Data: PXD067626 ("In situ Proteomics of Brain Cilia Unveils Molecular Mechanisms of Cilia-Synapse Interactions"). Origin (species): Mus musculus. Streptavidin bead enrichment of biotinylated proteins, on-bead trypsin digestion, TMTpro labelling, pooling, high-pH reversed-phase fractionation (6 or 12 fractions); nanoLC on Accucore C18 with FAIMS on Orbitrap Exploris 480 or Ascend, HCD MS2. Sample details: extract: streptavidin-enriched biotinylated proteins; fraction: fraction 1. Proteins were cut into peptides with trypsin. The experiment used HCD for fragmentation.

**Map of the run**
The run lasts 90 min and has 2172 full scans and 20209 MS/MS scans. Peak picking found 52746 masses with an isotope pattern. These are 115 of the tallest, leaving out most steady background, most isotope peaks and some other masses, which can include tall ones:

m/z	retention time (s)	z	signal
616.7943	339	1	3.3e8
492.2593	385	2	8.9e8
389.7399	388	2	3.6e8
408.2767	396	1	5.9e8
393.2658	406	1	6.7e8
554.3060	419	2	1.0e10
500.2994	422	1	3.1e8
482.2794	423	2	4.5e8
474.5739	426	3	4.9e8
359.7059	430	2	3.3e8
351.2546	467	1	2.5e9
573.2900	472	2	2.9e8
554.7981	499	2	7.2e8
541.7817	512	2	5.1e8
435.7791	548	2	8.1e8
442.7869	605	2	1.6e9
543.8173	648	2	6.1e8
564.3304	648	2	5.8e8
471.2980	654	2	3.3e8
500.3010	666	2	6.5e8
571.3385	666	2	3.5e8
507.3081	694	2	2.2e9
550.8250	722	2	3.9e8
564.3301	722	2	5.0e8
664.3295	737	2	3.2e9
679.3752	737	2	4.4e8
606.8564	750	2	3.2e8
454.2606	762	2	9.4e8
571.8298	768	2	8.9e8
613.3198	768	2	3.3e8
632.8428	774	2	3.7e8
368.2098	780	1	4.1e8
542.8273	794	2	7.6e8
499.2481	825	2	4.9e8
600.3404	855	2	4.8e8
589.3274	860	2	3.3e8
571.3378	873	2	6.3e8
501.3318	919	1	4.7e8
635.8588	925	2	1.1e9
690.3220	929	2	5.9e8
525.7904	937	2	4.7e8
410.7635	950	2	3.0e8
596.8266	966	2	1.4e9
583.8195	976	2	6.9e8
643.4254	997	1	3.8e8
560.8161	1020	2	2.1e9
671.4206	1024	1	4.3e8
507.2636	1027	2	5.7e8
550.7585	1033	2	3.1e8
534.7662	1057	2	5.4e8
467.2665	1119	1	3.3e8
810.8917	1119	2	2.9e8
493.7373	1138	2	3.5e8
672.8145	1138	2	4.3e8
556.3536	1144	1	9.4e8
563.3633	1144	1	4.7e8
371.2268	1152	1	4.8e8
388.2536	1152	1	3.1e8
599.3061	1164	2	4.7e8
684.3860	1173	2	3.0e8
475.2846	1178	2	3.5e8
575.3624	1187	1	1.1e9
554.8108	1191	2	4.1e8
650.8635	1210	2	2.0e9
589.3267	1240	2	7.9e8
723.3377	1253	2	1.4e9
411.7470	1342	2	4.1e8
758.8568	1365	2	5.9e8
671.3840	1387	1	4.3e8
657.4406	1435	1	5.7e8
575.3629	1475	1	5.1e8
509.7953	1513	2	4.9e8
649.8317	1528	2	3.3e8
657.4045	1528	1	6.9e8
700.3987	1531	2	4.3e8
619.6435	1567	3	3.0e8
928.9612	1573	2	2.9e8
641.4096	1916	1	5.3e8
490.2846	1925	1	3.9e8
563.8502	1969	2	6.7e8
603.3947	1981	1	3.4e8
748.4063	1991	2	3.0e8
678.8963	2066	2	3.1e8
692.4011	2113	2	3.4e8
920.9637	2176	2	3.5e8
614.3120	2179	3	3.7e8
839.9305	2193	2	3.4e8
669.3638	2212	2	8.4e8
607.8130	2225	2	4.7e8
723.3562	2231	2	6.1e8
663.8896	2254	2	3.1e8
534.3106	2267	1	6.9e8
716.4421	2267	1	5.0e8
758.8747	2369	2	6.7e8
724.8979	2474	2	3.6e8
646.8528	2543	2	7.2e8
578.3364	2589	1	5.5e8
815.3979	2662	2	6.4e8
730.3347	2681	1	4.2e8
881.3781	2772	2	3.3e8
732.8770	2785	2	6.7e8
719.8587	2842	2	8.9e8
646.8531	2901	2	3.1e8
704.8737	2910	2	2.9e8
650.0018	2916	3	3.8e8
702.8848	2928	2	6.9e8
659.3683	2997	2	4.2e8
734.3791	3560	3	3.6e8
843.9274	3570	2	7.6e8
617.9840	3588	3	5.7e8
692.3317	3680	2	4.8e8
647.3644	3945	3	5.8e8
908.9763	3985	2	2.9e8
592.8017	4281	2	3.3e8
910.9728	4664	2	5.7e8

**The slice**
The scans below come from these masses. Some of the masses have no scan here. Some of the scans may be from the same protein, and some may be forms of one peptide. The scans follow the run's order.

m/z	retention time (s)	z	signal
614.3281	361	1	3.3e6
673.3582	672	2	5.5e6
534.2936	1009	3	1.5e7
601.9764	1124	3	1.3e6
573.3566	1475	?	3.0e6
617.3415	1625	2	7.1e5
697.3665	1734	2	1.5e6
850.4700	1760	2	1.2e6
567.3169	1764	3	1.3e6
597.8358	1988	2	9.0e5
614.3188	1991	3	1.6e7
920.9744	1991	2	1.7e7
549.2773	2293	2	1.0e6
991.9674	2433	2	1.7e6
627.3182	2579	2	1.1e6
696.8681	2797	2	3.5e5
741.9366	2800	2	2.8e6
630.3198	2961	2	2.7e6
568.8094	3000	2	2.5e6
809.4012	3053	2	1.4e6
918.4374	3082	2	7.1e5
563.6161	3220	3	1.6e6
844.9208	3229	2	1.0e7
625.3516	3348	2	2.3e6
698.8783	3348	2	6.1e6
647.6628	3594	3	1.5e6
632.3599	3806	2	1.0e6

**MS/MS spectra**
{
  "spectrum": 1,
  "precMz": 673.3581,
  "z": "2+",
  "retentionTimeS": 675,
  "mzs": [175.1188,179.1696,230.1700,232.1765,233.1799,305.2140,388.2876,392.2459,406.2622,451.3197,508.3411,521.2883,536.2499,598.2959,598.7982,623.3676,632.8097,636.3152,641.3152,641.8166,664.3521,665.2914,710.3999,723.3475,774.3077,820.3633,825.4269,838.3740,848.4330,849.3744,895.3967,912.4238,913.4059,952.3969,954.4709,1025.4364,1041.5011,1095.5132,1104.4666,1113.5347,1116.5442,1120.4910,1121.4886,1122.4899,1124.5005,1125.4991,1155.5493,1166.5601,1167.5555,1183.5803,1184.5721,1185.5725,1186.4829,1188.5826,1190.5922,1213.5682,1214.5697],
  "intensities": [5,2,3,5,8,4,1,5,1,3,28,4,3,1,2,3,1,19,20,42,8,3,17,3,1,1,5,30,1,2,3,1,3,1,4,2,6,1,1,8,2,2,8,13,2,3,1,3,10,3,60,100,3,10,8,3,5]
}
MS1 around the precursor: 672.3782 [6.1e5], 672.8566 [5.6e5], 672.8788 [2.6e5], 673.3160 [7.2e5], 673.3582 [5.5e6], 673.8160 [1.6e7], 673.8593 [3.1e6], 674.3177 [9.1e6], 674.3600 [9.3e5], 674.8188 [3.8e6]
Peak identities: 838.3740 [b5] | 508.3411 [y2] | 636.3152 [b3] | 710.3999 [y4] | 664.3521 [precursor-H2O(2+)] | 825.4269 [y5] | 392.2459 [b1] | 954.4709 [y6] | 305.2140 [whole tag] | 521.2883 [b2] | 723.3475 [b4] | 623.3676 [y3] | 895.3967 [b6] | 451.3197 [y1] | 820.3633 [b5-H2O]
Top hit: (tmtpro)-SEDSDGK(tmtpro) (0.99)
Source protein: HECT domain E3 ubiquitin protein ligase 4 (Hectd4, E9Q2E4)

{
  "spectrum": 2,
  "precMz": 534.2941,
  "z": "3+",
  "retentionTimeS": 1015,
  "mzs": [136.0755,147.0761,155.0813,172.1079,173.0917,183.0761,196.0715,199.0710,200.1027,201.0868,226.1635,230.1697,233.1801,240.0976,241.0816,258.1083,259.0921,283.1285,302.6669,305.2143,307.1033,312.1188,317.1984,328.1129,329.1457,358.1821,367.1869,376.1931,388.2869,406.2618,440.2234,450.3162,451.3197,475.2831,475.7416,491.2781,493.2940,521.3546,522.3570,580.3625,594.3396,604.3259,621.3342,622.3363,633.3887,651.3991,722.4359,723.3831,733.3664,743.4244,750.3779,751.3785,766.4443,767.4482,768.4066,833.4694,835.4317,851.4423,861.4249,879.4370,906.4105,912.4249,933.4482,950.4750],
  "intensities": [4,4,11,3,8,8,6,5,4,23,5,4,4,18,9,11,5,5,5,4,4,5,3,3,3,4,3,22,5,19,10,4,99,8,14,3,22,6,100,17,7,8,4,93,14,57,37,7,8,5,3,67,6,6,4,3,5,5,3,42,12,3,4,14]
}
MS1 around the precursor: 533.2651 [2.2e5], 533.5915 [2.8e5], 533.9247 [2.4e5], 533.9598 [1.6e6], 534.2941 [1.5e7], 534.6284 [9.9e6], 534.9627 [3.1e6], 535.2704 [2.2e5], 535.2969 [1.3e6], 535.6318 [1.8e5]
Peak identities: 522.3570 [y2] | 451.3197 [y1] | 622.3363 [b3] | 751.3785 [b4] | 651.3991 [y3] | 879.4370 [b5] | 722.4359 [y4] | 201.0868 [int AE] | 493.2940 [b2] | 406.2618 [b1] | 240.0976 [int EQ-H2O] | 633.3887 [y3-H2O] | 950.4750 [b6] | 258.1083 [int EQ] | 241.0816 [int EE-H2O] | 183.0761 [int AE-H2O] | 173.0917 [int AE-CO] | 475.2831 [b2-H2O] | 733.3664 [b4-H2O] | 604.3259 [b3-H2O] | 594.3396 [a3] | 723.3831 [a4] | 259.0921 [int EE] | 226.1635 [y1(2+)] | 851.4423 [a5] | 305.2143 [whole tag] | 200.1027 [int QA] | 933.4482 [b6-NH3] | 317.1984 [y3-H2O(2+)] | 172.1079 [int QA-CO] | 861.4249 [b5-H2O] | 329.1457 [int EQA] | 833.4694 [y5-NH3]
Top hit: (tmtpro)-TSEEQAEAK(tmtpro) (0.99)
Source protein: Geranylgeranyl transferase type-2 subunit alpha (Rabggta, Q9JHK4)

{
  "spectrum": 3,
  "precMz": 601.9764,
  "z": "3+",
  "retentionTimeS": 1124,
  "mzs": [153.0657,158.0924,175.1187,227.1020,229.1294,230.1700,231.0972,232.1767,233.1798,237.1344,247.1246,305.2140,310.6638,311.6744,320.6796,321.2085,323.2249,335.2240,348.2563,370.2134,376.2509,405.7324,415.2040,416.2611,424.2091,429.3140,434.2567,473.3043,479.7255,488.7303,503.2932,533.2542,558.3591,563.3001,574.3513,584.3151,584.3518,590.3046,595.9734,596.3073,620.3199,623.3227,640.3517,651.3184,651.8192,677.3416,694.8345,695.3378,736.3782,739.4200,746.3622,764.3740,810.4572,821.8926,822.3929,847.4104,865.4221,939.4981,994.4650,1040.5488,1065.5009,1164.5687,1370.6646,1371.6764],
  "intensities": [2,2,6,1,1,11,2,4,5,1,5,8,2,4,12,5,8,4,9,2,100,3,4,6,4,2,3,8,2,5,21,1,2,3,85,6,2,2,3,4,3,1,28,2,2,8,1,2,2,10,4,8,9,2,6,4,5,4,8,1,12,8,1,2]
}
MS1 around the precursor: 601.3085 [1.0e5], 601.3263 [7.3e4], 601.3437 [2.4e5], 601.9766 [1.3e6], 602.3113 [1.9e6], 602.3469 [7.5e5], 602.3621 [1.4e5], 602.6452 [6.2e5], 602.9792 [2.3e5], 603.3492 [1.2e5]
Peak identities: 640.3517 [y6] | 503.2932 [y5] | 320.6796 [y6(2+)] | 1065.5009 [b8] | 739.4200 [y7] | 810.4572 [y8] | 764.3740 [b5] | 677.3416 [b4] | 1164.5687 [b9] | 994.4650 [b7] | 305.2140 [whole tag] | 175.1187 [y1] | 416.2611 [y4] | 865.4221 [b6] | 847.4104 [b6-H2O] | 746.3622 [b5-H2O] | 596.3073 [precursor-H2O(3+) M+1] | 311.6744 [y6-H2O(2+)] | 939.4981 [y9] | 434.2567 [b1] | 595.9734 [precursor-H2O(3+)] | 405.7324 [y8(2+)] | 563.3001 [b2] | 620.3199 [b3] | 370.2134 [y7(2+)] | 651.8192 [b10(2+) M+1] | 651.3184 [b10(2+)] | 1371.6764 [y14 M+1] | 158.0924 [y1-NH3] | 695.3378 [b11(2+) M+1] | 736.3782 [a5] | 623.3227 [y6-NH3] | 1370.6646 [y14] | 1040.5488 [y10] | 694.8345 [b11(2+)] | 229.1294 [y2-NH3]
Top hit: (tmtpro)-EEGGSTEAVHSGLAR (0.99)
Source protein: HECT domain E3 ubiquitin protein ligase 4 (Hectd4, E9Q2E4)

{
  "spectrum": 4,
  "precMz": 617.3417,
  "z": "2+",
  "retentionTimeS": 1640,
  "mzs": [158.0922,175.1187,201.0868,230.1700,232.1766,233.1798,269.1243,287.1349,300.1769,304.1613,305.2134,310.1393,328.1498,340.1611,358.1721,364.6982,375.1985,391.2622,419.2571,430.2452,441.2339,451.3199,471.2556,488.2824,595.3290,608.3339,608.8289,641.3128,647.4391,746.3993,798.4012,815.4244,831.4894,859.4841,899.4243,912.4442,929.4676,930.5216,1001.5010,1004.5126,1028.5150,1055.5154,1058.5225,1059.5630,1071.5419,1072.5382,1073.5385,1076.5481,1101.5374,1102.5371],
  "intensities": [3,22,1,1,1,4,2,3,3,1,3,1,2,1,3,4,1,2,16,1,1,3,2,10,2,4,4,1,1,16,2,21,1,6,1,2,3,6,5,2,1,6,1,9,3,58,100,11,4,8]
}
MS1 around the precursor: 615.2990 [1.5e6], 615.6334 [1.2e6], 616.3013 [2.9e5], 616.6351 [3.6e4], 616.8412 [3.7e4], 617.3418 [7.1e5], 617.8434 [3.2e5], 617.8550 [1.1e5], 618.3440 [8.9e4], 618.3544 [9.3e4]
Peak identities: 175.1187 [y1] | 815.4244 [y7] | 419.2571 [b1] | 746.3993 [b4] | 488.2824 [y4] | 1059.5630 [b7] | 930.5216 [b6] | 859.4841 [b5] | 608.8289 [precursor-NH3(2+)] | 608.3339 [precursor-H2O(2+)] | 287.1349 [y2-NH3] | 158.0922 [y1-NH3] | 358.1721 [y3-NH3] | 305.2134 [whole tag] | 391.2622 [a1] | 471.2556 [y4-NH3] | 798.4012 [y7-NH3] | 328.1498 [int PTE] | 641.3128 [int PTELAE] | 310.1393 [int PTE-H2O] | 441.2339 [int PTEL] | 304.1613 [y2] | 375.1985 [y3] | 831.4894 [a5]
Top hit: (tmtpro)-NPTELAER (0.99)
Source protein: HECT domain E3 ubiquitin protein ligase 4 (Hectd4, E9Q2E4)

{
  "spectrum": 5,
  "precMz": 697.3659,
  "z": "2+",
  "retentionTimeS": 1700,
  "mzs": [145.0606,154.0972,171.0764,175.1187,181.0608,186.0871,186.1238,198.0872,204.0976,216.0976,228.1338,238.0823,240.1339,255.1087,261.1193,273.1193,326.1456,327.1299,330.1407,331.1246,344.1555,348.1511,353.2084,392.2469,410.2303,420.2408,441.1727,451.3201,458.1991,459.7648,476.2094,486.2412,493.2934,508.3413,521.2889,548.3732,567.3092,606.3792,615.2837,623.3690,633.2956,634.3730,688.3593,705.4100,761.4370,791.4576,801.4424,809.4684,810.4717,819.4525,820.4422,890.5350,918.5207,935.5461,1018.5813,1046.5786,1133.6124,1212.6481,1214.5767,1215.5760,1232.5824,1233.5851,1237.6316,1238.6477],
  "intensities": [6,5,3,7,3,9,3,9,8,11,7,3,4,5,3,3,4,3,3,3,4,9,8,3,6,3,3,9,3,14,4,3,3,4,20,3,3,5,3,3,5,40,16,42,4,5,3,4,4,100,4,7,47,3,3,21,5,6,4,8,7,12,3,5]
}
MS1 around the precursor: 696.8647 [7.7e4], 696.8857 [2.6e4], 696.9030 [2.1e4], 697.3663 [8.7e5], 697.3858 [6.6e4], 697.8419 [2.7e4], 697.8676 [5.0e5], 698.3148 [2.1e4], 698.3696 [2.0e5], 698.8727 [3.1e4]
Peak identities: 819.4525 [b5] | 918.5207 [b6] | 705.4100 [b4] | 634.3730 [b3] | 1046.5786 [b7] | 521.2889 [b2] | 688.3593 [precursor-H2O(2+)] | 216.0976 [int QS] | 348.1511 [y4] | 198.0872 [int QS-H2O] | 186.0871 [y2-H2O] | 204.0976 [y2] | 228.1338 [int VQ] | 145.0606 [int SG] | 791.4576 [a5] | 255.1087 [int QSG-H2O] | 1133.6124 [b8] | 606.3792 [a3] | 344.1555 [int QSGA] | 476.2094 [y5] | 801.4424 [b5-H2O] | 392.2469 [b1] | 458.1991 [y5-H2O] | 273.1193 [int QSG] | 261.1193 [y3] | 1018.5813 [a7] | 331.1246 [y4-NH3] | 330.1407 [y4-H2O] | 493.2934 [a2]
Top hit: (tmtpro)-SEIANVQSGAN (0.99)
Source protein: Reticulon-4 (Rtn4, Q99P72)

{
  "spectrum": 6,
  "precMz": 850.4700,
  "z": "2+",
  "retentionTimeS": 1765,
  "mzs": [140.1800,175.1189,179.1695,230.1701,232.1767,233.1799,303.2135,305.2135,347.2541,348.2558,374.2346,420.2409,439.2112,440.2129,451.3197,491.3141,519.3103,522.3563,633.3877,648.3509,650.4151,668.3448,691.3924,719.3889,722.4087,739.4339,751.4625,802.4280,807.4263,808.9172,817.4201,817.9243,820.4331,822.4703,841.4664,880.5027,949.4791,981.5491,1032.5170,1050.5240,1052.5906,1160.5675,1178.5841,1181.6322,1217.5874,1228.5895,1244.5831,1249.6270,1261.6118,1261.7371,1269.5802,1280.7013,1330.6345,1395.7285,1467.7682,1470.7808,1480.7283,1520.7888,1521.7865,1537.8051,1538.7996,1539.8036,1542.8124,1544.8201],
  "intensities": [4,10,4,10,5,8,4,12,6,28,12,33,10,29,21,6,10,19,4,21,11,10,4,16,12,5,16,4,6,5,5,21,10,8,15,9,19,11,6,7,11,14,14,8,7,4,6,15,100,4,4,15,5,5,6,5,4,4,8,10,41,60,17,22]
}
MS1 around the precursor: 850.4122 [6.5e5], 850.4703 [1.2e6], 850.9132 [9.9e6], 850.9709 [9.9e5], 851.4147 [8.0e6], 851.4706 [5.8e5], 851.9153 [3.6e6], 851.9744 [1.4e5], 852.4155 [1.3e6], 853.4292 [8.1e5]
Peak identities: 420.2409 [b1] | 648.3509 [b3] | 451.3197 [y1] | 949.4791 [b6] | 522.3563 [y2] | 751.4625 [y4] | 719.3889 [b4] | 1280.7013 [y9] | 841.4664 [precursor-H2O(2+)] | 1249.6270 [b9] | 1178.5841 [b8] | 1160.5675 [b8-H2O] | 305.2135 [whole tag] | 981.5491 [y6] | 650.4151 [y3] | 1052.5906 [y7] | 519.3103 [b2] | 820.4331 [b5] | 880.5027 [y5] | 1181.6322 [y8] | 1050.5240 [b7] | 491.3141 [a2] | 1032.5170 [b7-H2O] | 633.3877 [y3-NH3] | 691.3924 [a4] | 802.4280 [b5-H2O]
Top hit: (tmtpro)-DVEATETQAK(tmtpro) (0.99)
Source protein: Transforming growth factor-beta receptor-associated protein 1 (Tgfbrap1, Q3UR70)

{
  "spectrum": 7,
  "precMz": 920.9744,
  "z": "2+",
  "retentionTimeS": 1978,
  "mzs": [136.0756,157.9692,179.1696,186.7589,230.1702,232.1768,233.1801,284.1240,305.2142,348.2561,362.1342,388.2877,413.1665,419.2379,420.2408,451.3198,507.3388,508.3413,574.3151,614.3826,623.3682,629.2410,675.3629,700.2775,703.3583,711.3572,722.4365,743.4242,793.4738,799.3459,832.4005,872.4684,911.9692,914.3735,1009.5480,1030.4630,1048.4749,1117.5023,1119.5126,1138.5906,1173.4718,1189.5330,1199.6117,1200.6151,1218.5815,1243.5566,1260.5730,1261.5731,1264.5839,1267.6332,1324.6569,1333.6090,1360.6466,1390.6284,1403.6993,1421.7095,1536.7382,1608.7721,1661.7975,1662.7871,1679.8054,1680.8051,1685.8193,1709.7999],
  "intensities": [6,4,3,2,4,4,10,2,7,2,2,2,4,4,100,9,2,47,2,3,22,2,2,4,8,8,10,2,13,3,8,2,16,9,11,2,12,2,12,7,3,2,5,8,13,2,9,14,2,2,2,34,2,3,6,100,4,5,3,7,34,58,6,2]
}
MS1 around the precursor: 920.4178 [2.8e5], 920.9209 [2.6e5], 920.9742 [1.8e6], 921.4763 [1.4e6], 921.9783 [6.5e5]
Peak identities: 420.2408 [b1] | 1421.7095 [y11] | 508.3413 [y2] | 1333.6090 [b10] | 623.3682 [y3] | 911.9692 [precursor-H2O(2+)] | 1218.5815 [b9] | 793.4738 [y5] | 1119.5126 [b8] | 1048.4749 [b7] | 1009.5480 [y7] | 722.4365 [y4] | 451.3198 [y1] | 703.3583 [b4] | 711.3572 [y11(2+)] | 832.4005 [b5] | 1138.5906 [y8] | 305.2142 [whole tag] | 1403.6993 [y11-H2O] | 413.1665 [int PGEE] | 1390.6284 [b11] | 1324.6569 [y10] | 284.1240 [int PGE] | 1267.6332 [y9] | 574.3151 [b3] | 629.2410 [int PGEESE] | 1030.4630 [b7-H2O] | 675.3629 [a4]
Top hit: (tmtpro)-DPGEESEAVDGK(tmtpro) (0.99)
Source protein: HECT domain E3 ubiquitin protein ligase 4 (Hectd4, E9Q2E4)

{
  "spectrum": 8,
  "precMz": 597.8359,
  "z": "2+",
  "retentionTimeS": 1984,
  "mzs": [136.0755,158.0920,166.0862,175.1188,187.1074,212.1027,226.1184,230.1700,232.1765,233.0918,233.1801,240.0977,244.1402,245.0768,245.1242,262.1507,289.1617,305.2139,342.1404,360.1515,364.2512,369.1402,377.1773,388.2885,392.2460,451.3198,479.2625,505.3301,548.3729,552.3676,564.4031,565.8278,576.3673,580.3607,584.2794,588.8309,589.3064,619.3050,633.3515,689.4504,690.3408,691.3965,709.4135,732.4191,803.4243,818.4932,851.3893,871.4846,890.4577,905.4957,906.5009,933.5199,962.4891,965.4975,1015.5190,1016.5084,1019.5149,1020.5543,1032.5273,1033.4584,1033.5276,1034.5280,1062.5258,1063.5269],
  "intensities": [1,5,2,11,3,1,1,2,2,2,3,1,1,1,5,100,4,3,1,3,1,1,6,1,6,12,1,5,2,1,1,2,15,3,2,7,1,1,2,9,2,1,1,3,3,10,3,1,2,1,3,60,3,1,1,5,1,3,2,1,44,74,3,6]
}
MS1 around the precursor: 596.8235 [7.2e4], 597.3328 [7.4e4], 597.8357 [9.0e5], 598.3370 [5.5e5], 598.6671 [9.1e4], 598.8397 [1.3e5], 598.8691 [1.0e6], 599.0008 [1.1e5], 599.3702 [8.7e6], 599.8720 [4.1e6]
Peak identities: 262.1507 [y2] | 933.5199 [b6] | 576.3673 [b3] | 175.1188 [y1] | 818.4932 [b5] | 689.4504 [b4] | 588.8309 [precursor-H2O(2+)] | 392.2460 [b1] | 377.1773 [y3] | 505.3301 [b2] | 158.0920 [y1-NH3] | 245.1242 [y2-NH3] | 1020.5543 [b7] | 305.2139 [whole tag] | 803.4243 [y7] | 360.1515 [y3-NH3] | 690.3408 [y6] | 548.3729 [a3] | 245.0768 [int ED] | 244.1402 [y2-H2O] | 364.2512 [a1] | 619.3050 [y5]
Top hit: (tmtpro)-SLAIEDSR (0.99)
Source protein: HECT domain E3 ubiquitin protein ligase 4 (Hectd4, E9Q2E4)

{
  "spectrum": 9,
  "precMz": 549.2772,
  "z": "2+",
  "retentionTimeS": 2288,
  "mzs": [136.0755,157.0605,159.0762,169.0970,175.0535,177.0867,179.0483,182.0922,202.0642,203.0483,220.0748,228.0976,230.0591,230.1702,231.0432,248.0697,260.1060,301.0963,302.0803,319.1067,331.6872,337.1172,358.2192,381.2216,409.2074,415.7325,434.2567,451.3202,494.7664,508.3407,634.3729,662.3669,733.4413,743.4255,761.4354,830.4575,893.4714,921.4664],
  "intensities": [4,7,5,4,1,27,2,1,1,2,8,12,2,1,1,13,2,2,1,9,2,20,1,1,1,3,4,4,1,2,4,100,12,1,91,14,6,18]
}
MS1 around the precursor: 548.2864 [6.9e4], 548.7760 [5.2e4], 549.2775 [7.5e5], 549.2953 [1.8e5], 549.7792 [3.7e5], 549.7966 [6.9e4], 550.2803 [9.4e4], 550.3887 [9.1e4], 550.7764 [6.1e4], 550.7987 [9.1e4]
Peak identities: 662.3669 [b3] | 761.4354 [b4] | 177.0867 [y2] | 337.1172 [y3] | 921.4664 [b5] | 248.0697 [int C(cam)S] | 733.4413 [a4] | 319.1067 [y3-H2O] | 220.0748 [int C(cam)S-CO] | 893.4714 [a5] | 159.0762 [y2-H2O] | 634.3729 [a3] | 434.2567 [b1] | 260.1060 [int VC(cam)] | 230.0591 [int C(cam)S-H2O] | 743.4255 [b4-H2O]
Top hit: (tmtpro)-EDLVC(cam)SA (0.95)
Source protein: Reticulon-4 (Rtn4, Q99P72)

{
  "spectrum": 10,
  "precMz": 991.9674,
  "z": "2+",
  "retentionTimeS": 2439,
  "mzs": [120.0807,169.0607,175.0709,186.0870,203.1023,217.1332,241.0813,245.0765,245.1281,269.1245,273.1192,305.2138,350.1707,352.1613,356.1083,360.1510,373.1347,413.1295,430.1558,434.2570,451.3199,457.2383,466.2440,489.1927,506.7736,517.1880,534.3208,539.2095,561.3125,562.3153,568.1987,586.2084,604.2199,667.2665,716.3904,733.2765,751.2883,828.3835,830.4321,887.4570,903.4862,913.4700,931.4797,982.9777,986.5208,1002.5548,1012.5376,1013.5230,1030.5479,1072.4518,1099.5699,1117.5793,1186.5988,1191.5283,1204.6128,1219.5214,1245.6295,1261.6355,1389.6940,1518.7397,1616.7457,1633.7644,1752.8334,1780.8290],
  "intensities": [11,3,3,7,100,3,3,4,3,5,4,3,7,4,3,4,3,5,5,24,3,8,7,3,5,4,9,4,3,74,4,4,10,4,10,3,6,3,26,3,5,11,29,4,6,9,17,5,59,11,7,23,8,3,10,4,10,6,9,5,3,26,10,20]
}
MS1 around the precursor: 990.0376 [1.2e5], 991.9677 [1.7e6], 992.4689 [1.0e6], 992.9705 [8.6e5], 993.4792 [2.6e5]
Peak identities: 203.1023 [y2] | 562.3153 [b2] | 1030.5479 [b7] | 931.4797 [b6] | 830.4321 [b5] | 1633.7644 [b13] | 434.2570 [b1] | 1117.5793 [b8] | 1780.8290 [b14] | 1012.5376 [b7-H2O] | 913.4700 [b6-H2O] | 120.0807 [imm. F] | 716.3904 [b4] | 1204.6128 [b9] | 1752.8334 [a14] | 1002.5548 [a7] | 534.3208 [a2] | 1389.6940 [b11] | 1186.5988 [b9-H2O] | 350.1707 [y3] | 186.0870 [int GQ] | 1099.5699 [b8-H2O] | 1261.6355 [b10] | 1518.7397 [b12] | 1013.5230 [b7-NH3] | 903.4862 [a6] | 269.1245 [int PGN] | 430.1558 [int GQED] | 360.1510 [int SSGQ] | 245.0765 [int ED] | 273.1192 [int GNT] | 175.0709 [int SS] | 245.1281 [int FP] | 373.1347 [int QED] | 305.2138 [whole tag] | 1616.7457 [b13-NH3] | 217.1332 [int FP-CO]
Top hit: (tmtpro)-EQPGNTVSSGQEDFPS (0.99)
Source protein: Reticulon-4 (Rtn4, Q99P72)

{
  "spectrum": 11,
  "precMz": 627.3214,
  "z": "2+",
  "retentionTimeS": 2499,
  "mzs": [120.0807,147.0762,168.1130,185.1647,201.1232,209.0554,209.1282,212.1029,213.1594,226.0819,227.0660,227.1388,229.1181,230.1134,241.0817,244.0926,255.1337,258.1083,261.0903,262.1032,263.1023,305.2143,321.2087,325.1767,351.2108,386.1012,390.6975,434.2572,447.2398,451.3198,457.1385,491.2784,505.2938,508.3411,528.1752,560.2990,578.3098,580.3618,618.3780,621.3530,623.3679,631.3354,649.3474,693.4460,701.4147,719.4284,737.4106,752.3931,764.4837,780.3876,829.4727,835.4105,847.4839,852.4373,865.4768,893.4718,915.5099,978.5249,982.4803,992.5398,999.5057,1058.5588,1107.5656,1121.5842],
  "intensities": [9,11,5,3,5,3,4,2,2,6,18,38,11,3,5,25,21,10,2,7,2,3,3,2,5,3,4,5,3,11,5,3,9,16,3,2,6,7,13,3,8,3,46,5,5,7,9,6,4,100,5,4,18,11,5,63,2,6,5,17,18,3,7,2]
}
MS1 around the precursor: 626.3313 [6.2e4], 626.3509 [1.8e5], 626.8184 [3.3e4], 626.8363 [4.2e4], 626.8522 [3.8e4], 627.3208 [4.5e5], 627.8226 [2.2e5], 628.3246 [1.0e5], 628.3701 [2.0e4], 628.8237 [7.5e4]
Peak identities: 780.3876 [b5] | 893.4718 [b6] | 649.3474 [b4] | 244.0926 [y2-H2O] | 992.5398 [b7] | 229.1181 [int VE] | 262.1032 [y2] | 752.3931 [a5] | 578.3098 [b3] | 201.1232 [int VE-CO] | 865.4768 [a6] | 491.2784 [b2] | 621.3530 [a4] | 185.1647 [int LV-CO] | 305.2143 [whole tag] | 631.3354 [b4-H2O] | 213.1594 [int LV] | 1121.5842 [b8] | 560.2990 [b3-H2O]
Top hit: (tmtpro)-GESAMLVEN (0.99)
Source protein: Reticulon-4 (Rtn4, Q99P72)

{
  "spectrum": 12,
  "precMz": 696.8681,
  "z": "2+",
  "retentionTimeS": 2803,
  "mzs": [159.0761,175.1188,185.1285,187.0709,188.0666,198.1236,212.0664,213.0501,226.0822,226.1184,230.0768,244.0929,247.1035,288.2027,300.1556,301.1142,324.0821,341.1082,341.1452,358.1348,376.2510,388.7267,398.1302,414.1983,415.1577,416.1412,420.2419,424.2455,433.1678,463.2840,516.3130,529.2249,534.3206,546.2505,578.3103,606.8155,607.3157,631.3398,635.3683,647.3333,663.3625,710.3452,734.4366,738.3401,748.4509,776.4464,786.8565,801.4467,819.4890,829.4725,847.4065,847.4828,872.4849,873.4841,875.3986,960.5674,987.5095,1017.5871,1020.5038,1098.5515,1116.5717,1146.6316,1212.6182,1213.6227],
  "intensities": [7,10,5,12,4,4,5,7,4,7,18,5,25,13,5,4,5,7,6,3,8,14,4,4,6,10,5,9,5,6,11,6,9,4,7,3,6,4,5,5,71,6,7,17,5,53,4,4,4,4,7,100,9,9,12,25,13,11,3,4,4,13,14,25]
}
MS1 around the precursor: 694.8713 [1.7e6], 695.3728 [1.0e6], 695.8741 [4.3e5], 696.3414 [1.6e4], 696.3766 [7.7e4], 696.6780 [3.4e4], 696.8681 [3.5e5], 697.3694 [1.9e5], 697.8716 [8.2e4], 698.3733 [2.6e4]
Peak identities: 847.4828 [b6] | 663.3625 [b4] | 776.4464 [b5] | 247.1035 [y2] | 960.5674 [b7] | 230.0768 [y2-NH3] | 1146.6316 [b9] | 187.0709 [int GE] | 1017.5871 [b8] | 516.3130 [b3-H2O] | 416.1412 [y4-NH3] | 534.3206 [b3] | 376.2510 [b1] | 159.0761 [int SA] | 415.1577 [y4-H2O] | 529.2249 [y5-NH3] | 463.2840 [b2] | 635.3683 [a4] | 433.1678 [y4] | 748.4509 [a5] | 244.0929 [int EN] | 300.1556 [int LGE] | 185.1285 [int LA] | 546.2505 [y5] | 414.1983 [int LGEN] | 301.1142 [int GEN] | 829.4725 [b6-H2O] | 819.4890 [a6] | 226.0822 [int EN-H2O] | 358.1348 [y3-H2O]
Top hit: (tmtpro)-ASAELALGENN (0.99)
Source protein: Aspartate aminotransferase, mitochondrial (Got2, P05202)

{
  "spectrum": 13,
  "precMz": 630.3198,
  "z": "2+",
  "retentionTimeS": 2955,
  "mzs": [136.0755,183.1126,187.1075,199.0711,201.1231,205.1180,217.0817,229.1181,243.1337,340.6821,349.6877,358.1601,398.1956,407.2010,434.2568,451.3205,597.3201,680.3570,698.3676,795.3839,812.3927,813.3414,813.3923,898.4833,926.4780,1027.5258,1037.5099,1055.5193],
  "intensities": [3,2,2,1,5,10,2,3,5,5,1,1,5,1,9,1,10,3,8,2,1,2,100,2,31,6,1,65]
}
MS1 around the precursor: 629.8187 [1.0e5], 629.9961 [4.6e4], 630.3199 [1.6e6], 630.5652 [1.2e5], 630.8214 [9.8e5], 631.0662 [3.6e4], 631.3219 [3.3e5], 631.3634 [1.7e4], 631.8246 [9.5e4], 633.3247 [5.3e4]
Peak identities: 813.3923 [b4] | 1055.5193 [b6] | 926.4780 [b5] | 205.1180 [y2] | 597.3201 [b2] | 434.2568 [b1] | 698.3676 [b3] | 1027.5258 [a6] | 243.1337 [int LE] | 201.1231 [int DL-CO] | 680.3570 [b3-H2O] | 136.0755 [imm. Y] | 229.1181 [int DL] | 898.4833 [a5] | 795.3839 [b4-H2O] | 217.0817 [int TD] | 187.1075 [y2-H2O] | 1037.5099 [b6-H2O] | 199.0711 [int TD-H2O] | 358.1601 [int DLE]
Top hit: (tmtpro)-EYTDLEVS (0.99)
Source protein: Reticulon-4 (Rtn4, Q99P72)

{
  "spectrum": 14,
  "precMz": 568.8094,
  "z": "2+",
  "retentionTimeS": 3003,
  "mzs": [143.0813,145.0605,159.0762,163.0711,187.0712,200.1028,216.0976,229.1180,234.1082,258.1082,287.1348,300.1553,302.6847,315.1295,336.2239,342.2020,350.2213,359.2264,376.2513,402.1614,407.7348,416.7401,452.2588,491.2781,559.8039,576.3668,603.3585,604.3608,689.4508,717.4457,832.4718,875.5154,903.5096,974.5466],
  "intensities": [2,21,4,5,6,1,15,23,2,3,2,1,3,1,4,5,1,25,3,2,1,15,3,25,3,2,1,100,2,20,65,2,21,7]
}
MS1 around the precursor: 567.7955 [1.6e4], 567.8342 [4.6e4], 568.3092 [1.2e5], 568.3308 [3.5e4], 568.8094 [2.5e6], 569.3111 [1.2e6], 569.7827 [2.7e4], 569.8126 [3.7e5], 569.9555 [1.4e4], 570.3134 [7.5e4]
Peak identities: 604.3608 [b3] | 832.4718 [b5] | 491.2781 [b2] | 229.1180 [int DL] | 903.5096 [b6] | 145.0605 [y2-H2O] | 717.4457 [b4] | 216.0976 [y3-H2O] | 974.5466 [b7] | 187.0712 [int DA] | 163.0711 [y2] | 342.2020 [int DLI] | 159.0762 [int DA-CO] | 376.2513 [b1] | 559.8039 [precursor-H2O(2+)] | 258.1082 [int DAA] | 689.4508 [a4] | 287.1348 [y4-H2O] | 234.1082 [y3] | 143.0813 [int AA] | 402.1614 [y5-H2O] | 576.3668 [a3] | 875.5154 [a6] | 300.1553 [int IDA] | 200.1028 [int AAG] | 315.1295 [int DAAG]
Top hit: (tmtpro)-ADLIDAAGS (0.99)
Source protein: HECT domain E3 ubiquitin protein ligase 4 (Hectd4, E9Q2E4)

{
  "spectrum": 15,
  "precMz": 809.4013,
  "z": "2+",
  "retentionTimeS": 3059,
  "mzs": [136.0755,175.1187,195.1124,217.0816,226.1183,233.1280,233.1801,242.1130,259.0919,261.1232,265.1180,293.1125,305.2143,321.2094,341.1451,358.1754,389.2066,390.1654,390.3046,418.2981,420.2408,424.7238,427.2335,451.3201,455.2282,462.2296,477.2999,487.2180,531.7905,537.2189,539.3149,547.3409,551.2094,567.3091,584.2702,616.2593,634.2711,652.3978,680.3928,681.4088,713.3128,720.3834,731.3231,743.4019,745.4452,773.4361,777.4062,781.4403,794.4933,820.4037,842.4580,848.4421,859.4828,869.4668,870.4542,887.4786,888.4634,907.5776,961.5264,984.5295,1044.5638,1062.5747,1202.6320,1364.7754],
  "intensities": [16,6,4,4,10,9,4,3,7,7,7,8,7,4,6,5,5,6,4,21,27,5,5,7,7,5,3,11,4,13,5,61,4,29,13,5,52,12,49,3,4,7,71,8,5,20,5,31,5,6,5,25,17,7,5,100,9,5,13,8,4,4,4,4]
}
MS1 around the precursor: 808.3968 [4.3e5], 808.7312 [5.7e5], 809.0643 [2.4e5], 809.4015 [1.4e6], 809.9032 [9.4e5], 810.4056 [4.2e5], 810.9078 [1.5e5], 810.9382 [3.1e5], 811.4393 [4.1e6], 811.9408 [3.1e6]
Peak identities: 887.4786 [b5] | 731.3231 [y6] | 547.3409 [b2] | 634.2711 [y5] | 418.2981 [b1] | 773.4361 [b4] | 859.4828 [a5] | 136.0755 [imm. Y] | 584.2702 [int PPPYE] | 537.2189 [y4] | 487.2180 [int PPYE] | 233.1280 [int PY-CO] | 984.5295 [b6] | 293.1125 [int YE] | 261.1232 [int PY] | 305.2143 [whole tag] | 259.0919 [y2-H2O] | 265.1180 [int YE-CO] | 869.4668 [b5-H2O] | 455.2282 [int PPPY] | 390.1654 [int PYE] | 341.1451 [int PEN] | 616.2593 [y5-H2O] | 745.4452 [a4] | 870.4542 [b5-NH3] | 358.1754 [int PPY] | 195.1124 [int PP] | 713.3128 [y6-H2O] | 390.3046 [a1]
Top hit: (tmtpro)-LEPENPPPYEE (0.99)
Source protein: Reticulon-4 (Rtn4, Q99P72)

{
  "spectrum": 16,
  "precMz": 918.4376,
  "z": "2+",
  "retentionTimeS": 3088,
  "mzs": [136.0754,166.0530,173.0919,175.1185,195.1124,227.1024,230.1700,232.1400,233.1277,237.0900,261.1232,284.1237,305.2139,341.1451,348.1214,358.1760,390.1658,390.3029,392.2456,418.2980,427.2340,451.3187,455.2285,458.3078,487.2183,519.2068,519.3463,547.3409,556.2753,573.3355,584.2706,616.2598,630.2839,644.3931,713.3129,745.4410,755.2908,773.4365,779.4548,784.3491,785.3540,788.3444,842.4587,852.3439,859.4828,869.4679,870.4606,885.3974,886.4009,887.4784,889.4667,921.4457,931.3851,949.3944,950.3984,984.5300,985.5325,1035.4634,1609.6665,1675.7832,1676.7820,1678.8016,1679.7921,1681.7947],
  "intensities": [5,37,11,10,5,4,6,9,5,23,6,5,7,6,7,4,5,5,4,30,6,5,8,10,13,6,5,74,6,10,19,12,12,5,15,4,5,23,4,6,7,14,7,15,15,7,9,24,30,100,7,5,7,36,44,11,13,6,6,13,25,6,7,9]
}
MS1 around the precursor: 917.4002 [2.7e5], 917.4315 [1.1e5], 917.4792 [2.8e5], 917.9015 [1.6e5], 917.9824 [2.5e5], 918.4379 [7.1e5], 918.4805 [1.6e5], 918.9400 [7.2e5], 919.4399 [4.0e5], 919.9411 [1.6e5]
Relative to scan 15, the neutral mass is about 218.07 Da heavier. Shared peaks include scan 15's b1, b2, b4, b5 and b6. Shifted by that mass: scan 15's y4 to 755.2908 (y6 here), y5 to 852.3439 (y7 here), y6 to 949.3944 (y8 here).
Peak identities: 887.4784 [b5] | 547.3409 [b2] | 166.0530 [y1] | 949.3944 [y8] | 418.2980 [b1] | 885.3974 [y8-CH4SO] | 773.4365 [b4] | 237.0900 [y2] | 584.2706 [int PPPYE] | 859.4828 [a5] | 713.3129 [int PPPYEE] | 852.3439 [y7] | 788.3444 [y7-CH4SO] | 487.2183 [int PPYE] | 985.5325 [b6 M+1] | 616.2598 [int PPYEE] | 984.5300 [b6] | 173.0919 [y2-CH4SO] | 455.2285 [int PPPY] | 305.2139 [whole tag] | 931.3851 [y8-H2O] | 869.4679 [b5-H2O] | 348.1214 [y3-H2O] | 341.1451 [int PEN] | 519.2068 [int PYEE] | 261.1232 [int PY] | 390.3029 [a1] | 519.3463 [a2] | 644.3931 [b3] | 755.2908 [y6] | 233.1277 [int PY-CO] | 136.0754 [imm. Y] | 390.1658 [int PYE] | 195.1124 [int PP] | 745.4410 [a4] | 227.1024 [int EP] | 358.1760 [int PPY]
Top hit: (tmtpro)-LEPENPPPYEEAM(ox) (0.99)
Source protein: Reticulon-4 (Rtn4, Q99P72)

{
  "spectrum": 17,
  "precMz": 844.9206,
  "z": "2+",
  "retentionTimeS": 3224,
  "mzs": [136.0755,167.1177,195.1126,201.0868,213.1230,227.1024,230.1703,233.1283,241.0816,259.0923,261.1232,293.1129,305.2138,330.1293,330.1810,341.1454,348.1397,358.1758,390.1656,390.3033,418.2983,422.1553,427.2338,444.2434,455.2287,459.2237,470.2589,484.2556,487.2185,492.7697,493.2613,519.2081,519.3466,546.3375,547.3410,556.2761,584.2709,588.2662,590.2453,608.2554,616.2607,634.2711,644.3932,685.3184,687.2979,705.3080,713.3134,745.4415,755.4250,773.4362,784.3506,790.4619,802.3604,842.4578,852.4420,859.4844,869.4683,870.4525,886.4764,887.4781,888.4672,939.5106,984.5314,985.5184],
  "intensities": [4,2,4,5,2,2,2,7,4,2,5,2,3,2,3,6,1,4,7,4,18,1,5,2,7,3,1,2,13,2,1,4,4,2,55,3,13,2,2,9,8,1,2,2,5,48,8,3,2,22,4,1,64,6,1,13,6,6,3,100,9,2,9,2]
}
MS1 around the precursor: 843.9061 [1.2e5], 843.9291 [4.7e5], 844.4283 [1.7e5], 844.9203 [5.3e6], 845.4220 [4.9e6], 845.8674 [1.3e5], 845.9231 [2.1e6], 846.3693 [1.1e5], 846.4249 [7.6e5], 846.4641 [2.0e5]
Against scan 15, this peptide measures about 71.04 Da heavier. Recurring here: scan 15's b1, b2, b4, b5 and b6. Shifted by that mass: scan 15's y4 to 608.2554 (y5 here), y5 to 705.3080 (y6 here), y6 to 802.3604 (y7 here).
Peak identities: 887.4781 [b5] | 802.3604 [y7] | 547.3410 [b2] | 705.3080 [y6] | 773.4362 [b4] | 418.2983 [b1] | 859.4844 [a5] | 584.2709 [int PPPYE] | 487.2185 [int PPYE] | 608.2554 [y5] | 984.5314 [b6] | 713.3134 [int PPPYEE] | 616.2607 [int PPYEE] | 455.2287 [int PPPY] | 233.1283 [int PY-CO] | 390.1656 [int PYE] | 341.1454 [int PEN] | 870.4525 [b5-NH3] | 869.4683 [b5-H2O] | 687.2979 [y6-H2O] | 201.0868 [y2-H2O] | 261.1232 [int PY] | 784.3506 [y7-H2O] | 519.2081 [int PYEE] | 358.1758 [int PPY] | 195.1126 [int PP] | 390.3033 [a1] | 519.3466 [a2] | 241.0816 [int EE-H2O] | 136.0755 [imm. Y] | 745.4415 [a4] | 305.2138 [whole tag] | 167.1177 [int PP-CO] | 755.4250 [b4-H2O] | 644.3932 [b3] | 330.1293 [y3-H2O] | 590.2453 [y5-H2O] | 293.1129 [int YE] | 227.1024 [int EP] | 259.0923 [int EE] | 348.1397 [y3] | 422.1553 [int YEE]
Top hit: (tmtpro)-LEPENPPPYEEA (0.99)
Source protein: Reticulon-4 (Rtn4, Q99P72)

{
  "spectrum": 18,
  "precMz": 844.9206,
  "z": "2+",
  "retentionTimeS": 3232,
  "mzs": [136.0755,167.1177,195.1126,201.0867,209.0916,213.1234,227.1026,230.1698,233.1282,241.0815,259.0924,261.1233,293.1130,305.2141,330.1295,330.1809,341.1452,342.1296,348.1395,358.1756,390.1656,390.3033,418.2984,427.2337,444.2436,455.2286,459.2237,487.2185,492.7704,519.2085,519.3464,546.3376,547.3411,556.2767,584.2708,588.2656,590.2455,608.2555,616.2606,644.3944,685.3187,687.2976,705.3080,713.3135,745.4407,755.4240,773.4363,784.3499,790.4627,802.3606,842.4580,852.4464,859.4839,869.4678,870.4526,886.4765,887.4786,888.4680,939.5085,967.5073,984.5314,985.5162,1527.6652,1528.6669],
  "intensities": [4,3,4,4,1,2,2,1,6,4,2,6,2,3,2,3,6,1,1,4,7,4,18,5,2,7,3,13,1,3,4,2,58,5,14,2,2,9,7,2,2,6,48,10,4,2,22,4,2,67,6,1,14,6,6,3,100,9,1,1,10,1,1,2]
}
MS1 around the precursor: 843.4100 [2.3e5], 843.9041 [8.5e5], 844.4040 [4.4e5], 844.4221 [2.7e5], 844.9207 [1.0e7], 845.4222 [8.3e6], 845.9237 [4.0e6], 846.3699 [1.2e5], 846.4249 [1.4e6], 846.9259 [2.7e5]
The same precursor as scan 17 and at about the same time. Shared peaks include scan 17's b3, b4, b5, b6, y3, y5, y6 and y7.
Peak identities: 887.4786 [b5] | 802.3606 [y7] | 547.3411 [b2] | 705.3080 [y6] | 773.4363 [b4] | 418.2984 [b1] | 584.2708 [int PPPYE] | 859.4839 [a5] | 487.2185 [int PPYE] | 984.5314 [b6] | 713.3135 [int PPPYEE] | 608.2555 [y5] | 390.1656 [int PYE] | 455.2286 [int PPPY] | 616.2606 [int PPYEE] | 233.1282 [int PY-CO] | 870.4526 [b5-NH3] | 261.1233 [int PY] | 869.4678 [b5-H2O] | 341.1452 [int PEN] | 687.2976 [y6-H2O] | 201.0867 [y2-H2O] | 358.1756 [int PPY] | 390.3033 [a1] | 195.1126 [int PP] | 745.4407 [a4] | 784.3499 [y7-H2O] | 136.0755 [imm. Y] | 519.3464 [a2] | 241.0815 [int EE-H2O] | 305.2141 [whole tag] | 519.2085 [int PYEE] | 167.1177 [int PP-CO] | 330.1295 [y3-H2O] | 590.2455 [y5-H2O] | 227.1026 [int EP] | 293.1130 [int YE] | 644.3944 [b3] | 259.0924 [int EE] | 755.4240 [b4-H2O] | 348.1395 [y3] | 209.0916 [int EP-H2O] | 967.5073 [b6-NH3]
Top hit: (tmtpro)-LEPENPPPYEEA (0.99)
Source protein: Reticulon-4 (Rtn4, Q99P72)

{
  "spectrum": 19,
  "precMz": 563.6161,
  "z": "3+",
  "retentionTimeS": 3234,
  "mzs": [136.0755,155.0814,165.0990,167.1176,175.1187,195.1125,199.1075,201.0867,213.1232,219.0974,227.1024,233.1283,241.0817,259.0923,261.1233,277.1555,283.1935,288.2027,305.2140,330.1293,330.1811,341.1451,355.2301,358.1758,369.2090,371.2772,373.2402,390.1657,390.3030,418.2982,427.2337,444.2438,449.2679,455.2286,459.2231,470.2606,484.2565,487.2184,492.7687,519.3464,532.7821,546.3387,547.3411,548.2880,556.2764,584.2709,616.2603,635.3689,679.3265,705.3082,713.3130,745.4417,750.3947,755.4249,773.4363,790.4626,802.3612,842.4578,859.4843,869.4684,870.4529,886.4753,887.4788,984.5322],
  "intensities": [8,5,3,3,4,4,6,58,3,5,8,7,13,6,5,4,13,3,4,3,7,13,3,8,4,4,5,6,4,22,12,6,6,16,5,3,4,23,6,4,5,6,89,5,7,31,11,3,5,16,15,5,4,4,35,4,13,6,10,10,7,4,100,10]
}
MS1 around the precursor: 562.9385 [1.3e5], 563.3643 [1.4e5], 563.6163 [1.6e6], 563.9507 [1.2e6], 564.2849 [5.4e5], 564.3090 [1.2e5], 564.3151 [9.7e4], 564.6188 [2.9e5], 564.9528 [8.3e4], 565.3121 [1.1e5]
The same neutral mass as scan 17, in a different charge state and at about the same time. Recurring here: that scan's b1, b2, b4, b5, b6, y6 and y7.
Peak identities: 887.4788 [b5] | 547.3411 [b2] | 201.0867 [y2-H2O] | 773.4363 [b4] | 584.2709 [int PPPYE] | 487.2184 [int PPYE] | 418.2982 [b1] | 705.3082 [y6] | 455.2286 [int PPPY] | 713.3130 [int PPPYEE] | 341.1451 [int PEN] | 802.3612 [y7] | 241.0817 [int EE-H2O] | 616.2603 [int PPYEE] | 869.4684 [b5-H2O] | 859.4843 [a5] | 984.5322 [b6] | 227.1024 [int EP] | 136.0755 [imm. Y] | 358.1758 [int PPY] | 870.4529 [b5-NH3] | 233.1283 [int PY-CO] | 390.1657 [int PYE] | 259.0923 [int EE] | 199.1075 [int EP-CO] | 219.0974 [y2] | 745.4417 [a4] | 261.1233 [int PY] | 195.1125 [int PP] | 305.2140 [whole tag] | 755.4249 [b4-H2O] | 519.3464 [a2] | 390.3030 [a1] | 330.1293 [y3-H2O] | 167.1176 [int PP-CO]
Top hit: (tmtpro)-LEPENPPPYEEA (0.99)
Source protein: Reticulon-4 (Rtn4, Q99P72)

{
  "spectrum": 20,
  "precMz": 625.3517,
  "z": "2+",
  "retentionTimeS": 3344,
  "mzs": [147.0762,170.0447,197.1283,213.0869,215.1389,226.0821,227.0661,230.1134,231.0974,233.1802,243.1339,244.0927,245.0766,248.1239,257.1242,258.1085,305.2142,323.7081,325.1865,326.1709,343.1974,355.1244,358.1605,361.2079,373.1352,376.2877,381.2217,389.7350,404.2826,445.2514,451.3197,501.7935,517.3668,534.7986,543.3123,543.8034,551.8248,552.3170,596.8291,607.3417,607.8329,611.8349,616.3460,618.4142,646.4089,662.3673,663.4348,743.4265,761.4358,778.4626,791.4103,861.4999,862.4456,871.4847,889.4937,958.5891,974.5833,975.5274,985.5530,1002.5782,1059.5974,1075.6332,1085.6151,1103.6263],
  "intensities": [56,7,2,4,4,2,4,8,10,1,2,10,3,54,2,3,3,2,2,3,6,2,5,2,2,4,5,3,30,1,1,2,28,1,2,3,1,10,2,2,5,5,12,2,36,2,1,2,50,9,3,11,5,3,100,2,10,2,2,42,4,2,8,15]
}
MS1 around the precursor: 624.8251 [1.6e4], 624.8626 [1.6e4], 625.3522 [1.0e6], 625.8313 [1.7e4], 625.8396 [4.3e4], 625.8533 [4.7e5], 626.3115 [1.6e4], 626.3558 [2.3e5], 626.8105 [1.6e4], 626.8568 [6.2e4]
Peak identities: 889.4937 [b5] | 147.0762 [y1] | 248.1239 [y2] | 761.4358 [b4] | 1002.5782 [b6] | 646.4089 [b3] | 404.2826 [b1] | 517.3668 [b2] | 1103.6263 [b7] | 616.3460 [precursor-H2O(2+)] | 861.4999 [a5] | 244.0927 [int DQ] | 231.0974 [y2-NH3] | 974.5833 [a6] | 1085.6151 [b7-H2O] | 230.1134 [y2-H2O] | 343.1974 [y3-H2O] | 358.1605 [int LED] | 376.2877 [a1] | 215.1389 [int LT] | 227.0661 [int ED-H2O] | 245.0766 [int ED] | 871.4847 [b5-H2O] | 305.2142 [whole tag] | 618.4142 [a3] | 355.1244 [int EDQ-H2O] | 361.2079 [y3] | 197.1283 [int LT-H2O] | 1075.6332 [a7] | 743.4265 [b4-H2O] | 985.5530 [b6-NH3] | 373.1352 [int EDQ] | 243.1339 [int LE]
Top hit: (tmtpro)-VLEDQLTQ (0.99)
Source protein: HECT domain E3 ubiquitin protein ligase 4 (Hectd4, E9Q2E4)

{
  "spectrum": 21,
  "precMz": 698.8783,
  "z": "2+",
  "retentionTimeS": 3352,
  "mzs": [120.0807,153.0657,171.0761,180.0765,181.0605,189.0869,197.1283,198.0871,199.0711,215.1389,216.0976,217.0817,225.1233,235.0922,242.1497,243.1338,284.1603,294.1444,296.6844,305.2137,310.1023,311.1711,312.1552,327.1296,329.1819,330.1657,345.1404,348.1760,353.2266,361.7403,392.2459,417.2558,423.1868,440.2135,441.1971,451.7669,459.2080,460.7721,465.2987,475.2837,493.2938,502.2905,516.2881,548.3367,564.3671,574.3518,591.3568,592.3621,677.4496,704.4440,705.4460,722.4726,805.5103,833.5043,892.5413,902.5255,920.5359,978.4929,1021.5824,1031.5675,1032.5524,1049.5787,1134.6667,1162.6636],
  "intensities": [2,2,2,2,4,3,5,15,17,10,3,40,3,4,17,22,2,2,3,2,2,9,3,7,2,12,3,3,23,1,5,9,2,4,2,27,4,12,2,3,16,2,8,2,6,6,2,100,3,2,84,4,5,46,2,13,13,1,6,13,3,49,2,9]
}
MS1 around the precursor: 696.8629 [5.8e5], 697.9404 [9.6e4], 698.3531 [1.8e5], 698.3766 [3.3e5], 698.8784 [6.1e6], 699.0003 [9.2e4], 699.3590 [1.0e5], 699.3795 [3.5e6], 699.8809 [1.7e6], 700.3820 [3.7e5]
Peak identities: 592.3621 [b3] | 705.4460 [b4] | 1049.5787 [b7] | 833.5043 [b5] | 217.0817 [y2-H2O] | 243.1338 [int EL] | 242.1497 [int LQ] | 493.2938 [b2] | 198.0871 [int QS-H2O] | 1031.5675 [b7-H2O] | 902.5255 [b6-H2O] | 920.5359 [b6] | 330.1657 [y3-H2O] | 215.1389 [int EL-CO] | 1162.6636 [b8] | 311.1711 [int LQS-H2O] | 327.1296 [int QSE-H2O] | 574.3518 [b3-H2O] | 564.3671 [a3] | 1021.5824 [a7] | 805.5103 [a5] | 392.2459 [b1] | 235.0922 [y2] | 459.2080 [y4-H2O] | 1032.5524 [b7-NH3] | 225.1233 [int EL-H2O] | 216.0976 [int QS] | 345.1404 [int QSE] | 475.2837 [b2-H2O] | 677.4496 [a4] | 348.1760 [y3] | 1134.6667 [a8] | 892.5413 [a6] | 305.2137 [whole tag] | 329.1819 [int LQS] | 465.2987 [a2]
Top hit: (tmtpro)-STVLQSELES (0.99)
Source protein: Geranylgeranyl transferase type-2 subunit alpha (Rabggta, Q9JHK4)

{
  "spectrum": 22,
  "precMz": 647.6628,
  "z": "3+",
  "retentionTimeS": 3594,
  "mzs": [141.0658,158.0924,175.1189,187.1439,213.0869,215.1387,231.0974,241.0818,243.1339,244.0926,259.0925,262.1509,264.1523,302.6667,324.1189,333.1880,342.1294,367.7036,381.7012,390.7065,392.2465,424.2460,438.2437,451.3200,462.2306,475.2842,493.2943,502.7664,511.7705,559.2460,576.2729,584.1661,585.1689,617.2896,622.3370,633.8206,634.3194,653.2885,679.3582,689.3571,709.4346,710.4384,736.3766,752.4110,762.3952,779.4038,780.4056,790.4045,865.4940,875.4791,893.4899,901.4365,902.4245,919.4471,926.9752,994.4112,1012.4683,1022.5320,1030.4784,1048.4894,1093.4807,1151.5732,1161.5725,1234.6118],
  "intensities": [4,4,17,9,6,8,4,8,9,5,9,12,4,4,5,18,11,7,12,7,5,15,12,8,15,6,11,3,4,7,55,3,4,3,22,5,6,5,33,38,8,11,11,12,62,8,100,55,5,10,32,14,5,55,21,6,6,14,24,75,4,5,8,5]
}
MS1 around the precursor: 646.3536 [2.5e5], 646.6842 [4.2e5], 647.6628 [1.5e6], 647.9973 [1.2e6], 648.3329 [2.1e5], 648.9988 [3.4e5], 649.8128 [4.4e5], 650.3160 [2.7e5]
Peak identities: 780.4056 [b5] | 1048.4894 [y9] | 762.3952 [b5-H2O] | 576.2729 [y5] | 790.4045 [y7] | 919.4471 [y8] | 689.3571 [y6] | 679.3582 [b4] | 893.4899 [b6] | 1030.4784 [y9-H2O] | 622.3370 [b3] | 333.1880 [y3] | 175.1189 [y1] | 462.2306 [y4] | 1022.5320 [b7] | 901.4365 [y8-H2O] | 752.4110 [a5] | 262.1509 [y2] | 493.2943 [b2] | 875.4791 [b6-H2O] | 259.0925 [int EE] | 243.1339 [int IE] | 187.1439 [int TI-CO] | 1161.5725 [y10] | 241.0818 [int EE-H2O] | 215.1387 [int TI] | 559.2460 [y5-NH3] | 213.0869 [int TE-H2O] | 475.2842 [b2-H2O] | 1151.5732 [b8] | 1234.6118 [b9-H2O] | 865.4940 [a6] | 392.2465 [b1] | 244.0926 [int NE] | 902.4245 [y8-NH3] | 158.0924 [y1-NH3] | 231.0974 [int TE]
Top hit: (tmtpro)-STEGTIEETLNEASR (0.99)
Source protein: Reticulon-4 (Rtn4, Q99P72)

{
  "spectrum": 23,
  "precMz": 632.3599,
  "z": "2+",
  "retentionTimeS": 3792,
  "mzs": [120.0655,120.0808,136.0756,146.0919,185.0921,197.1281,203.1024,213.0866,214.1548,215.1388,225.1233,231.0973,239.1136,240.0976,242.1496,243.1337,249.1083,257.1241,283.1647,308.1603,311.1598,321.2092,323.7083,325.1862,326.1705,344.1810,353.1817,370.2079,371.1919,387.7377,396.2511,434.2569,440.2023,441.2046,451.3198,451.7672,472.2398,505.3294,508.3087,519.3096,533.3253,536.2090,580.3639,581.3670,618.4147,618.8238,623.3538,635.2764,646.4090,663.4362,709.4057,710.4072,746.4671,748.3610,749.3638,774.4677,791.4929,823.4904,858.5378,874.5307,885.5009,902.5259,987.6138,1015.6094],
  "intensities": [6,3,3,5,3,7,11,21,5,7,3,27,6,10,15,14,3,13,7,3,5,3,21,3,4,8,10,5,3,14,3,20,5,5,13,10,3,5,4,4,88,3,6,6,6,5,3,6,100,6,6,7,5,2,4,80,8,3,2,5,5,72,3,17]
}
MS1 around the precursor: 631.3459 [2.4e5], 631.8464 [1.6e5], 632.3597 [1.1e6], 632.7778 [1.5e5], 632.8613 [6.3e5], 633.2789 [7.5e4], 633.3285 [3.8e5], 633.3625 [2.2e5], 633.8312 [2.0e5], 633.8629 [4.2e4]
Peak identities: 646.4090 [b3] | 533.3253 [b2] | 774.4677 [b4] | 902.5259 [b5] | 231.0973 [y2-H2O] | 434.2569 [b1] | 1015.6094 [b6] | 242.1496 [int LQ] | 243.1337 [int LE] | 257.1241 [int QQ] | 353.1817 [int QLE-H2O] | 344.1810 [y3-H2O] | 215.1388 [int LE-CO] | 120.0655 [y1] | 618.4147 [a3] | 885.5009 [b5-NH3] | 874.5307 [a5] | 370.2079 [int LQQ] | 214.1548 [int LQ-CO] | 505.3294 [a2] | 623.3538 [precursor-H2O(2+)] | 472.2398 [y4-H2O] | 371.1919 [int QLE] | 249.1083 [y2] | 225.1233 [int LE-H2O] | 987.6138 [a6]
Top hit: (tmtpro)-EVLQQLET (0.99)
Source protein: Geranylgeranyl transferase type-2 subunit alpha (Rabggta, Q9JHK4)

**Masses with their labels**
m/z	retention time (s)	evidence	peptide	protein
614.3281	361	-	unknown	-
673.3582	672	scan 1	(tmtpro)-SEDSDGK(tmtpro)	Hectd4
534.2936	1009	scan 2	(tmtpro)-TSEEQAEAK(tmtpro)	Rabggta
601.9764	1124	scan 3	(tmtpro)-EEGGSTEAVHSGLAR	Hectd4
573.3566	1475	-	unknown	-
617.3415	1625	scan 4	(tmtpro)-NPTELAER	Hectd4
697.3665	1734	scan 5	(tmtpro)-SEIANVQSGAN	Rtn4
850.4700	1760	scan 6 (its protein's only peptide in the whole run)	(tmtpro)-DVEATETQAK(tmtpro)	Tgfbrap1 (rests on one peptide)
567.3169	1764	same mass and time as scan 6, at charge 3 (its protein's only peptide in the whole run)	(tmtpro)-DVEATETQAK(tmtpro)	Tgfbrap1 (rests on one peptide)
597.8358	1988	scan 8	(tmtpro)-SLAIEDSR	Hectd4
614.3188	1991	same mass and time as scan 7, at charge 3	(tmtpro)-DPGEESEAVDGK(tmtpro)	Hectd4
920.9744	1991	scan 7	(tmtpro)-DPGEESEAVDGK(tmtpro)	Hectd4
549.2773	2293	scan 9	(tmtpro)-EDLVC(cam)SA	Rtn4
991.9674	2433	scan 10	(tmtpro)-EQPGNTVSSGQEDFPS	Rtn4
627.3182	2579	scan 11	(tmtpro)-GESAMLVEN	Rtn4
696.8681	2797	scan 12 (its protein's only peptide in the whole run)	(tmtpro)-ASAELALGENN	Got2 (rests on one peptide)
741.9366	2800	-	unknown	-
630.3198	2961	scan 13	(tmtpro)-EYTDLEVS	Rtn4
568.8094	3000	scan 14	(tmtpro)-ADLIDAAGS	Hectd4
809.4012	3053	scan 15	(tmtpro)-LEPENPPPYEE	Rtn4
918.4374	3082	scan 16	(tmtpro)-LEPENPPPYEEAM(ox)	Rtn4
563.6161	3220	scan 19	(tmtpro)-LEPENPPPYEEA	Rtn4
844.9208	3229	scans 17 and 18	(tmtpro)-LEPENPPPYEEA	Rtn4
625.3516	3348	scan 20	(tmtpro)-VLEDQLTQ	Hectd4
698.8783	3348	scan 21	(tmtpro)-STVLQSELES	Rabggta
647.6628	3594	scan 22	(tmtpro)-STEGTIEETLNEASR	Rtn4
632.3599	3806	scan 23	(tmtpro)-EVLQQLET	Rabggta

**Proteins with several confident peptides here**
- Scans 1, 3, 4, 7, 8, 14 and 20: 7 peptides of HECT domain E3 ubiquitin protein ligase 4 (Hectd4, E9Q2E4). These scans cover residues 70-77, 584-592, 1568-1575, 1763-1777, 1940-1951, 3132-3138 and 3731-3738 of its 4418 residues.
- Scans 2, 21 and 23: 3 peptides of Geranylgeranyl transferase type-2 subunit alpha (Rabggta, Q9JHK4). These scans cover residues 9-17, 71-78 and 361-370 of its 567 residues.
- Scans 5, 9, 10, 11, 13, 15, 16, 17, 18, 19 and 22: 9 peptides of Reticulon-4 (Rtn4, Q99P72). These scans cover residues 195-210, 244-258, 294-302, 315-321, 630-642, 860-867 and 870-880 of its 1162 residues.